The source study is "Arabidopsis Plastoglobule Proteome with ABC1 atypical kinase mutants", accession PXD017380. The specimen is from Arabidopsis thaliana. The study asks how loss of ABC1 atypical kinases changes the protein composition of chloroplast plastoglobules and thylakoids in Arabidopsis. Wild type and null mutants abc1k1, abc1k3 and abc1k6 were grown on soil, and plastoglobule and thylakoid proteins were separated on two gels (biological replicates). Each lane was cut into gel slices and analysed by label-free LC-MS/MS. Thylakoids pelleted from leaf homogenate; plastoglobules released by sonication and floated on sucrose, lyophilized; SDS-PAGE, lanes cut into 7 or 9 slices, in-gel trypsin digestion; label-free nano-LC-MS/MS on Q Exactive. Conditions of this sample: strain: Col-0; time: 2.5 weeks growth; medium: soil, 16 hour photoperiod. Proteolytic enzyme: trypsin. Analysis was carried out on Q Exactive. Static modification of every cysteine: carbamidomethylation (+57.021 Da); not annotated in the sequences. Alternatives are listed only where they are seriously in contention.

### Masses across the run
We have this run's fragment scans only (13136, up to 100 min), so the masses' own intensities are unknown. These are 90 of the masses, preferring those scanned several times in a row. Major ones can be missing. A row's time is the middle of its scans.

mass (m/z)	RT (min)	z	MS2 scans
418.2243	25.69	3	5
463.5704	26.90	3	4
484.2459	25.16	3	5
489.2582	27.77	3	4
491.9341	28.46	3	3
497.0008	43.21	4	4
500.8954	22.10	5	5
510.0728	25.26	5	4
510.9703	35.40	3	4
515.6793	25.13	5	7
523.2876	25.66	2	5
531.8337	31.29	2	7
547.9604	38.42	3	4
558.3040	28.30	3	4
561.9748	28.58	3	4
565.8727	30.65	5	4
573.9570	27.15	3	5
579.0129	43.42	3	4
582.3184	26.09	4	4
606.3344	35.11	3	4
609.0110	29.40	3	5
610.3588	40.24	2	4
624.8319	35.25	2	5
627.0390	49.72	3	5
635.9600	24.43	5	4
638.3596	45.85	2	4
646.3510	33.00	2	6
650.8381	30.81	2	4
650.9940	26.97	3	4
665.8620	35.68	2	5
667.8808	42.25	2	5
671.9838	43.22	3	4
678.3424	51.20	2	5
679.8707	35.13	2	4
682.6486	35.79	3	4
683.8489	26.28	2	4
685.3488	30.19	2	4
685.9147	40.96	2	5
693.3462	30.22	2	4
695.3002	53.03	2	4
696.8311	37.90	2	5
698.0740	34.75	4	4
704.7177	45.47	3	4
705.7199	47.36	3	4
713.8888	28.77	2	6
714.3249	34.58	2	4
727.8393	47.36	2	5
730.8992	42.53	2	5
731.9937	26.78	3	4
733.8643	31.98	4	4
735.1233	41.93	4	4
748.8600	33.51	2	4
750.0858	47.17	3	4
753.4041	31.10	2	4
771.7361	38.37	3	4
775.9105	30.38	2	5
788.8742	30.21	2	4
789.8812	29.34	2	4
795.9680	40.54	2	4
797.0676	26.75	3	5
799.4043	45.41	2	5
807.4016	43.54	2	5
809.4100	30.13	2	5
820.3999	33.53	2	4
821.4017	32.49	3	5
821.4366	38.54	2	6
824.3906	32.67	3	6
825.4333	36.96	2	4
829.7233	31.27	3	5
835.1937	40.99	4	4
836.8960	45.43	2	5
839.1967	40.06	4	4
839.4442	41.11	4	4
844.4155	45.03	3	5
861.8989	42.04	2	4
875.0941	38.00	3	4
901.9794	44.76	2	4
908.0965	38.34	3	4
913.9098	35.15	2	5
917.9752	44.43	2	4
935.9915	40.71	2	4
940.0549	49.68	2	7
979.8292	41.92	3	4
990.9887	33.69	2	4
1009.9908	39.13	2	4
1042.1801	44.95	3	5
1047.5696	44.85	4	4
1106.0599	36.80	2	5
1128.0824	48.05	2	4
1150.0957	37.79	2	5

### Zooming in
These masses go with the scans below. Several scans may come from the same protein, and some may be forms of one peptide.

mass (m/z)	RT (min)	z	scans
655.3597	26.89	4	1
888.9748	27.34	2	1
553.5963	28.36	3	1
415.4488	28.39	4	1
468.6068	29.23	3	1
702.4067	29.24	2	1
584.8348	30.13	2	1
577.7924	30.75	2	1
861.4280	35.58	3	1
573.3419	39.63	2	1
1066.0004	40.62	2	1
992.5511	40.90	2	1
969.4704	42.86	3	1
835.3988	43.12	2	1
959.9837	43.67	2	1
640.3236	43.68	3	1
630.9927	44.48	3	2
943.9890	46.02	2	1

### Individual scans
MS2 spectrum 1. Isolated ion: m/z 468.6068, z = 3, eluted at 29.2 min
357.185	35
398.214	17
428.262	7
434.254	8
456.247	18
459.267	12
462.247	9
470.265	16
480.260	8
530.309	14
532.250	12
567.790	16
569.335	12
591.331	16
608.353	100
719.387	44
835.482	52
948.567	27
Top candidate: VDGALIVQPINHK
How sure: 90%
Protein: Catalytic/ hydrolase (At2g35440, Q682E0)
Ions assigned: {"y3": 398.214, "b5": 456.247, "int. PINH": 462.247, "b6": 569.335, "y5-NH3": 591.331, "y5": 608.353, "y6-NH3": 719.387, "y7": 835.482, "y8": 948.567}

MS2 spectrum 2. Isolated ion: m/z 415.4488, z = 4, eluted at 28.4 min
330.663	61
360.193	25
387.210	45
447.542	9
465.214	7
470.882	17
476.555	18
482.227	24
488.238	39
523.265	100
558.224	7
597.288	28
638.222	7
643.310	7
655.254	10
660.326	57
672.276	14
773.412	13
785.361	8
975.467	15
Top candidate: DVNHFASDIHYQGR
How sure: 99%
Protein: Ubiquinol oxidase 1a, mitochondrial (AOX1A, Q39219)
Ions assigned: {"y5^2+": 330.663, "y3": 360.193, "y6^2+": 387.210, "b12^3+": 476.555, "y12^3+": 482.227, "y8^2+": 488.238, "y4": 523.265, "y10^2+": 597.288, "y5": 660.326, "y6": 773.412, "y8": 975.467}

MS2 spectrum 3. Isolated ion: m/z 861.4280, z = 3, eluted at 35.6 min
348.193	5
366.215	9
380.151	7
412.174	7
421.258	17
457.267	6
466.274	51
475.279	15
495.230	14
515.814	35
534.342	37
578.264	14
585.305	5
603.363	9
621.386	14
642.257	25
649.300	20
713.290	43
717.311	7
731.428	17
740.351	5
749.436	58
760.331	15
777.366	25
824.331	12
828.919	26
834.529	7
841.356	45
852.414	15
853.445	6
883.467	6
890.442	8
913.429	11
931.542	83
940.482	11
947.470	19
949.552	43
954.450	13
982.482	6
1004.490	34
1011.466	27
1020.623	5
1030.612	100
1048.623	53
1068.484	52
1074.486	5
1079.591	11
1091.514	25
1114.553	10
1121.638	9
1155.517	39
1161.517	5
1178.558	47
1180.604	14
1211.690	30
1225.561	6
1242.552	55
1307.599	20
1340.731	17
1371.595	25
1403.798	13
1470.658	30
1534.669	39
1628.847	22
Top candidate: HAVLLSQLSVYESSGGIQAM[Oxidation]M[Oxidation]NSK
How sure: 99%
Protein: NAD(P)-binding domain-containing protein (C24_LOCUS6187, A0A5S9WTS3)
Ions assigned: {"y3": 348.193, "b7-H2O^2+": 366.215, "y7-H2O^2+": 412.174, "b4": 421.258, "b9-H2O^2+": 466.274, "b9^2+": 475.279, "y4": 495.230, "b10-H2O^2+": 515.814, "b5": 534.342, "y11^2+": 578.264, "b6-H2O": 603.363, "b6": 621.386, "y5": 642.257, "y6-CH4SO": 649.300, "y6": 713.290, "b7-H2O": 731.428, "b7": 749.436, "y7-CH4SO": 777.366, "y7-NH3": 824.331, "y7": 841.356, "y8-CH4SO": 890.442, "b9-H2O": 931.542, "y9-CH4SO": 947.470, "b9": 949.552, "y8": 954.450, "y10-CH4SO": 1004.490, "y9": 1011.466, "a10": 1020.623, "b10-H2O": 1030.612, "b10": 1048.623, "y10": 1068.484, "y11": 1155.517, "y12-CH4SO": 1178.558, "b11": 1211.690, "y12": 1242.552, "y13-CH4SO": 1307.599, "b12": 1340.731, "y13": 1371.595, "y14-CH4SO": 1470.658, "y14": 1534.669, "b16": 1628.847}

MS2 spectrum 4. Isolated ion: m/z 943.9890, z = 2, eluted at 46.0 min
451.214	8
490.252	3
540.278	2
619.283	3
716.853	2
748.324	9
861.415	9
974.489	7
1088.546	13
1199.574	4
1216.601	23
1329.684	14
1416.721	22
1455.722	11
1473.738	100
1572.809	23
Top candidate: ATAAVGSLQNLIEEWER
How sure: 99%
Protein: Peptidyl-prolyl cis-trans isomerase CYP26-2, chloroplastic (CYP26-2, F4HTT6)
Ions assigned: {"b7-H2O": 540.278, "y4": 619.283, "y5": 748.324, "y6": 861.415, "y7": 974.489, "y8": 1088.546, "y9-NH3": 1199.574, "y9": 1216.601, "y10": 1329.684, "y11": 1416.721, "y12-H2O": 1455.722, "y12": 1473.738, "y13": 1572.809}

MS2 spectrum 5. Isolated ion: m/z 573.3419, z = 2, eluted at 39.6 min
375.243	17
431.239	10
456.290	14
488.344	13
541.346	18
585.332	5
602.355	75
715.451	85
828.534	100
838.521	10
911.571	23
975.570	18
Top candidate: GLM[Oxidation]LINISLR
How sure: 90%
Protein: hypothetical protein (AT9943_LOCUS19608, A0A7G2F8W7)
Ions assigned: {"y3": 375.243, "b4": 431.239, "parent-CH4SO^2+": 541.346, "y5-NH3": 585.332, "y6": 715.451, "y7": 828.534, "y8-CH4SO": 911.571, "y8": 975.570}

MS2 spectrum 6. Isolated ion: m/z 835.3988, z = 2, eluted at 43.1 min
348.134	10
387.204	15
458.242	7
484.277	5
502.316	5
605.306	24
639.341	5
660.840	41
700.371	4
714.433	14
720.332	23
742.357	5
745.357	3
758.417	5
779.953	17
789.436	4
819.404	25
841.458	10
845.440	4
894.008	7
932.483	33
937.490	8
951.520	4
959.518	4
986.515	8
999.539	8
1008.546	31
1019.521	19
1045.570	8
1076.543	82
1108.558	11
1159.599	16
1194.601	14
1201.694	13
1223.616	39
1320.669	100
Top candidate: EGYPFGSLVDFAPDR
How sure: 99%
Protein: CREG-like beta-barrel domain-containing protein (AXX17_At3g22590, A0A178VLY9)
Ions assigned: {"y3": 387.204, "y4": 458.242, "y5": 605.306, "y12^2+": 660.840, "y6": 720.332, "y13^2+": 742.357, "y7": 819.404, "y8": 932.483, "y9": 1019.521, "y10": 1076.543, "y11": 1223.616, "y12": 1320.669}

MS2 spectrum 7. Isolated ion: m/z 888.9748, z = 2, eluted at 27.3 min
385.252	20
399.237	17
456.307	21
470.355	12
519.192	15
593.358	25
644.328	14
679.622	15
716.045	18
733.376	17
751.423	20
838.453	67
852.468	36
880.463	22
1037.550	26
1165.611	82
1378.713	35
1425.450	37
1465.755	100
Top candidate: TPISGGVQNATSAHALPR
How sure: 99%
Protein: CREG-like beta-barrel domain-containing protein (AXX17_At3g22590, A0A178VLY9)
Ions assigned: {"y3": 385.252, "y5": 593.358, "y15^2+": 733.376, "y7": 751.423, "y17^2+": 838.453, "y8": 852.468, "parent-NH3^2+": 880.463, "y10": 1037.550, "y11": 1165.611, "y14": 1378.713, "y15": 1465.755}

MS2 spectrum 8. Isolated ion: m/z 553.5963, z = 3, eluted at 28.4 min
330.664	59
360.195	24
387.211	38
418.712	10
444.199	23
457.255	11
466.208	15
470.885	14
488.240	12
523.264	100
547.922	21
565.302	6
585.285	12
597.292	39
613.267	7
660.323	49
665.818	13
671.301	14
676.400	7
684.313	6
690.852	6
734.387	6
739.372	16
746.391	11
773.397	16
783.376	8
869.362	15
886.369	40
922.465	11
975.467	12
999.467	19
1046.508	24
The same neutral mass as scan 2, in a different charge state and at about the same time. The peaks in common include that scan's y4, y5, y5^2+, y6, y6^2+, y8, y8^2+ and y10^2+.
Top candidate: DVNHFASDIHYQGR
How sure: 99%
Protein: Ubiquinol oxidase 1a, mitochondrial (AOX1A, Q39219)
Ions assigned: {"y5^2+": 330.664, "y3": 360.195, "y6^2+": 387.211, "b4": 466.208, "y8^2+": 488.240, "y4": 523.264, "parent-NH3^3+": 547.922, "y10^2+": 597.292, "b5": 613.267, "y5": 660.323, "y11^2+": 665.818, "b6": 684.313, "y6": 773.397, "b8": 886.369, "y8": 975.467, "b9": 999.467, "y9": 1046.508}

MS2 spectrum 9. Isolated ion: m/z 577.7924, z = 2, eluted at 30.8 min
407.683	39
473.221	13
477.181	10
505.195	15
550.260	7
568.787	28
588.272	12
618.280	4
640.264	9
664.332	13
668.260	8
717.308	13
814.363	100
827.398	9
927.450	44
Top candidate: QVLPEDYYK
How sure: 99%
Protein: 15-cis-zeta-carotene isomerase, chloroplastic (Z-ISO, Q9SAC0)
Ions assigned: {"y6^2+": 407.683, "int. PEDY": 505.195, "parent-H2O^2+": 568.787, "y4": 588.272, "b6-H2O": 664.332, "int. PEDYY": 668.260, "y5": 717.308, "y6": 814.363, "b7-H2O": 827.398, "y7": 927.450}

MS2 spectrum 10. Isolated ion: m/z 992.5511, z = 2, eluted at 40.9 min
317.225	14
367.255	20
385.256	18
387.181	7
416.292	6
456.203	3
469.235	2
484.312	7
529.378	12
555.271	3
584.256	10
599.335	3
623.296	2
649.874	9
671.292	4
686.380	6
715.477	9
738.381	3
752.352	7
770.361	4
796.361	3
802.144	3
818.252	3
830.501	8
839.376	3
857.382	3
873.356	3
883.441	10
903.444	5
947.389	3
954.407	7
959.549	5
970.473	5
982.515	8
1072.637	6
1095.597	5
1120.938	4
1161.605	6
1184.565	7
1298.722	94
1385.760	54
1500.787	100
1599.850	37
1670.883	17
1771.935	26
Top candidate: VITAVDSPELEDSVLVIGK
How sure: 99%
Protein: Peptidyl-prolyl cis-trans isomerase CYP26-2, chloroplastic (CYP26-2, F4HTT6)
Ions assigned: {"y3": 317.225, "y4": 416.292, "int. PELE": 469.235, "b5": 484.312, "y5": 529.378, "int. PELED": 584.256, "b6": 599.335, "y12^2+": 649.874, "int. PELEDS": 671.292, "b7": 686.380, "y7": 715.477, "y8": 830.501, "y9": 959.549, "y10": 1072.637, "y12": 1298.722, "y13": 1385.760, "y14": 1500.787, "y15": 1599.850, "y16": 1670.883, "y17": 1771.935}

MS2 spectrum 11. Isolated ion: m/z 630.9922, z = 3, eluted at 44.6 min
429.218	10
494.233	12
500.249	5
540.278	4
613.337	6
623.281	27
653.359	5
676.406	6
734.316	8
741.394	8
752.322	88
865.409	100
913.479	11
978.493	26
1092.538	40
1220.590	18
Top candidate: ATAAVGSLQNLIEEW[Trp->Kynurenin]ER
How sure: 40%
Protein: Peptidyl-prolyl cis-trans isomerase CYP26-2, chloroplastic (CYP26-2, F4HTT6), if the peptide is right
Ions assigned: {"y3": 494.233, "b7-H2O": 540.278, "y4": 623.281, "b8-H2O": 653.359, "y5-H2O": 734.316, "y5": 752.322, "y6": 865.409, "b10": 913.479, "y7": 978.493, "y8": 1092.538, "y9": 1220.590}

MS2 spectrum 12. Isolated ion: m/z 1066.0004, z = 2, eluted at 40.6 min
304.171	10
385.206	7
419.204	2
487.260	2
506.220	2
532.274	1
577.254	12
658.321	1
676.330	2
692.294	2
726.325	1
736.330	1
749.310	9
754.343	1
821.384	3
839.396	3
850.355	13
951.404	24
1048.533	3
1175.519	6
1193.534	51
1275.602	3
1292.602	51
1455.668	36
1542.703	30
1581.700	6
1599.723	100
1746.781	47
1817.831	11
Top candidate: ALEAFGSYVELTTGDASDER
How sure: 99%
Protein: NAD(P)-binding domain-containing protein (C24_LOCUS6187, A0A5S9WTS3)
Ions assigned: {"b4": 385.206, "y4": 506.220, "b5": 532.274, "y5": 577.254, "b7-H2O": 658.321, "b7": 676.330, "y6": 692.294, "y7": 749.310, "b8-H2O": 821.384, "b8": 839.396, "y8": 850.355, "y9": 951.404, "y11-H2O": 1175.519, "y11": 1193.534, "y12": 1292.602, "y13": 1455.668, "y14": 1542.703, "y15-H2O": 1581.700, "y15": 1599.723, "y16": 1746.781, "y17": 1817.831}

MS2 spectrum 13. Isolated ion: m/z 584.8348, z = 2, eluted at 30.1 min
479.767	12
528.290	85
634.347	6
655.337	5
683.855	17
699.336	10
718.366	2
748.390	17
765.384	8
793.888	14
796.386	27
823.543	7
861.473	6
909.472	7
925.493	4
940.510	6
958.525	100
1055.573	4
Top candidate: LPPINGTTDLK
How sure: 99%
Protein: FLUCTUATING-LIGHT-ACCLIMATION protein 1, chloroplastic (FLAP1, Q8RWI0)
Ions assigned: {"y9^2+": 479.767, "y10^2+": 528.290, "y6": 634.347, "y7": 748.390, "y8": 861.473, "b9": 909.472, "y9-H2O": 940.510, "y9": 958.525, "y10": 1055.573}

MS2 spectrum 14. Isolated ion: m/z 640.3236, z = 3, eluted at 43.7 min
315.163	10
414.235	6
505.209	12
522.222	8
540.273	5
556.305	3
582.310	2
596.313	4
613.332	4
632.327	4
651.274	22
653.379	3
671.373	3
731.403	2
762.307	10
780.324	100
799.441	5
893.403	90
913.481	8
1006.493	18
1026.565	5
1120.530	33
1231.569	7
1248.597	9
Relative to scan 4, the neutral mass is about 31.99 Da heavier. Shifted by that mass: that scan's y4 to 651.274, y5 to 780.324, y6 to 893.403, y7 to 1006.493, y8 to 1120.530.
Top candidate: ATAAVGSLQNLIEEW[Dioxidation]ER
How sure: 85%
Protein: Peptidyl-prolyl cis-trans isomerase CYP26-2, chloroplastic (CYP26-2, F4HTT6)
Ions assigned: {"b4": 315.163, "b5": 414.235, "y3-NH3": 505.209, "y3": 522.222, "b7-H2O": 540.273, "y4": 651.274, "b8": 671.373, "y5-H2O": 762.307, "y5": 780.324, "b9": 799.441, "y6": 893.403, "b10": 913.481, "y7": 1006.493, "b11": 1026.565, "y8": 1120.530, "y9-NH3": 1231.569, "y9": 1248.597}

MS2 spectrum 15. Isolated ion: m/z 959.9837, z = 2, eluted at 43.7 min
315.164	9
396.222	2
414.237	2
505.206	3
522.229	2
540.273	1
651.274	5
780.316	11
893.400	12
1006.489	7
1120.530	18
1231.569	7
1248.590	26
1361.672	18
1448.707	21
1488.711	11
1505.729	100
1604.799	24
The same neutral mass as scan 14, in a different charge state and at about the same time. Recurring here: that scan's b5, y3, y4, y5, y6, y7, y8 and y9.
Top candidate: ATAAVGSLQNLIEEW[Dioxidation]ER
How sure: 85%
Protein: Peptidyl-prolyl cis-trans isomerase CYP26-2, chloroplastic (CYP26-2, F4HTT6)
Ions assigned: {"b4": 315.164, "b5-H2O": 396.222, "b5": 414.237, "y3-NH3": 505.206, "y3": 522.229, "b7-H2O": 540.273, "y4": 651.274, "y5": 780.316, "y6": 893.400, "y7": 1006.489, "y8": 1120.530, "y9-NH3": 1231.569, "y9": 1248.590, "y10": 1361.672, "y11": 1448.707, "y12-NH3": 1488.711, "y12": 1505.729, "y13": 1604.799}

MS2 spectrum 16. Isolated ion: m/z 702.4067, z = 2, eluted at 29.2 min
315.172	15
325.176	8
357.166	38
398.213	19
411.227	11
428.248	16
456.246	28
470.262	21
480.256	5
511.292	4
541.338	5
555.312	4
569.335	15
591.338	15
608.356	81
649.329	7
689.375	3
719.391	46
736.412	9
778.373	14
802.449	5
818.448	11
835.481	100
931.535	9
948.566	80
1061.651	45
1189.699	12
Same neutral mass as scan 1, in a different charge state and at about the same time. Recurring here: that scan's b5, b6, y3, y5, y7 and y8.
Top candidate: VDGALIVQPINHK
How sure: 99%
Protein: Catalytic/ hydrolase (At2g35440, Q682E0)
Ions assigned: {"y3": 398.213, "a5": 428.248, "b5": 456.246, "y4": 511.292, "a6": 541.338, "b6": 569.335, "y5": 608.356, "y6-NH3": 719.391, "y6": 736.412, "y7-NH3": 818.448, "y7": 835.481, "y8-NH3": 931.535, "y8": 948.566, "y9": 1061.651, "y11": 1189.699}

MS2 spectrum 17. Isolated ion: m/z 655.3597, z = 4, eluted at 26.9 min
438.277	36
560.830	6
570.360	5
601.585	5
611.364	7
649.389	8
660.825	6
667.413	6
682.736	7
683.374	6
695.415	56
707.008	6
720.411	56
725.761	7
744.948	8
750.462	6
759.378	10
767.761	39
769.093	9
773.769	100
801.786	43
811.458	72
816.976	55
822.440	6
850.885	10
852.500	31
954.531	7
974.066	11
Top candidate: GEICNVNKAGSVGIVVRDPSKPPPK
How sure: 99%
Protein: Peptidyl-prolyl cis-trans isomerase CYP26-2, chloroplastic (CYP26-2, F4HTT6)
Ions assigned: {"y4": 438.277, "y10^2+": 560.830, "y18^3+": 611.364, "y19^3+": 649.389, "y13^2+": 695.415, "y21^3+": 720.411, "y14^2+": 744.948, "y7": 750.462, "y22^3+": 773.769, "y23^3+": 811.458, "y16^2+": 816.976, "y17^2+": 852.500}

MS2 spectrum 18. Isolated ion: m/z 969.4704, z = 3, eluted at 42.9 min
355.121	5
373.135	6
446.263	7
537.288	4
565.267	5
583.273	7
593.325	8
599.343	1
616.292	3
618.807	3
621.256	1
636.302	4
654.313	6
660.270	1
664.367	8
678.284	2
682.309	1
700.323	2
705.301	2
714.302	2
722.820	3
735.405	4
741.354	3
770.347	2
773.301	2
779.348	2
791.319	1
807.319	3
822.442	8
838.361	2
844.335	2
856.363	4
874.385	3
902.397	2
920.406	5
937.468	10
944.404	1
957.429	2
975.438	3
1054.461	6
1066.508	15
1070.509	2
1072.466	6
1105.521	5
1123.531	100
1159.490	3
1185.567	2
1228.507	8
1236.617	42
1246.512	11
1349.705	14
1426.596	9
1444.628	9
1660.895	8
Top candidate: EDQPIASDSESSPTLLIGEDSAAFELGK
How sure: 99%
Protein: 15-cis-zeta-carotene isomerase, chloroplastic (Z-ISO, Q9SAC0)
Ions assigned: {"b3-H2O": 355.121, "b3": 373.135, "y4": 446.263, "b5-H2O": 565.267, "b5": 583.273, "y5": 593.325, "y12^2+": 618.807, "b6-H2O": 636.302, "b6": 654.313, "y6": 664.367, "y7": 735.405, "b7": 741.354, "y8": 822.442, "b8-H2O": 838.361, "b8": 856.363, "y9": 937.468, "y10": 1066.508, "y11-H2O": 1105.521, "y11": 1123.531, "b11": 1159.490, "b12-H2O": 1228.507, "y12": 1236.617, "b12": 1246.512, "y13": 1349.705, "b14-H2O": 1426.596, "b14": 1444.628, "y16": 1660.895}

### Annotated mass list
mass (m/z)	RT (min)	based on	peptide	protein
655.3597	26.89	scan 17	GEICNVNKAGSVGIVVRDPSKPPPK	CYP26-2
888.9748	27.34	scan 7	TPISGGVQNATSAHALPR	CREG-like beta-barrel domain-containing protein (A0A178VLY9)
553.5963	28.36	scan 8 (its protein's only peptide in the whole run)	DVNHFASDIHYQGR	AOX1A (rests on one peptide)
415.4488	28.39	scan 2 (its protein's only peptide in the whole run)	DVNHFASDIHYQGR	AOX1A (rests on one peptide)
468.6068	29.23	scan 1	VDGALIVQPINHK	Catalytic/ hydrolase (Q682E0)
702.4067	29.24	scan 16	VDGALIVQPINHK	Catalytic/ hydrolase (Q682E0)
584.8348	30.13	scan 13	LPPINGTTDLK	FLAP1
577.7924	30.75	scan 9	QVLPEDYYK	Z-ISO
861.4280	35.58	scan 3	HAVLLSQLSVYESSGGIQAM[Oxidation]M[Oxidation]NSK	NAD(P)-binding domain-containing protein (A0A5S9WTS3)
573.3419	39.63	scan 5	GLM[Oxidation]LINISLR	hypothetical protein (A0A7G2F8W7)
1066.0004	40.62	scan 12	ALEAFGSYVELTTGDASDER	NAD(P)-binding domain-containing protein (A0A5S9WTS3)
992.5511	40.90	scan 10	VITAVDSPELEDSVLVIGK	CYP26-2
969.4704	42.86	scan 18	EDQPIASDSESSPTLLIGEDSAAFELGK	Z-ISO
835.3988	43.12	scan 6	EGYPFGSLVDFAPDR	CREG-like beta-barrel domain-containing protein (A0A178VLY9)
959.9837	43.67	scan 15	ATAAVGSLQNLIEEW[Dioxidation]ER	CYP26-2
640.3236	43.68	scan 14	ATAAVGSLQNLIEEW[Dioxidation]ER	CYP26-2
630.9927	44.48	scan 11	ATAAVGSLQNLIEEW[Trp->Kynurenin]ER (only a guess)	CYP26-2, if the peptide is right
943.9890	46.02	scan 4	ATAAVGSLQNLIEEWER	CYP26-2

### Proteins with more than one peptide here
- Scans 3 and 12: 2 peptides of NAD(P)-binding domain-containing protein (C24_LOCUS6187, A0A5S9WTS3). These scans cover residues 175-194 and 225-248 of its 347 residues.
- Scans 4, 10, 14, 15 and 17: 3 peptides of Peptidyl-prolyl cis-trans isomerase CYP26-2, chloroplastic (CYP26-2, F4HTT6). These scans cover residues 164-180, 184-208 and 235-253 of its 317 residues. Scan 11 may belong here too.
- Scans 6 and 7: 2 peptides of CREG-like beta-barrel domain-containing protein (AXX17_At3g22590, A0A178VLY9). These scans cover residues 125-142 and 171-185 of its 400 residues.
- Scans 9 and 18: 2 peptides of 15-cis-zeta-carotene isomerase, chloroplastic (Z-ISO, Q9SAC0). These scans cover residues 63-90 and 326-334 of its 367 residues.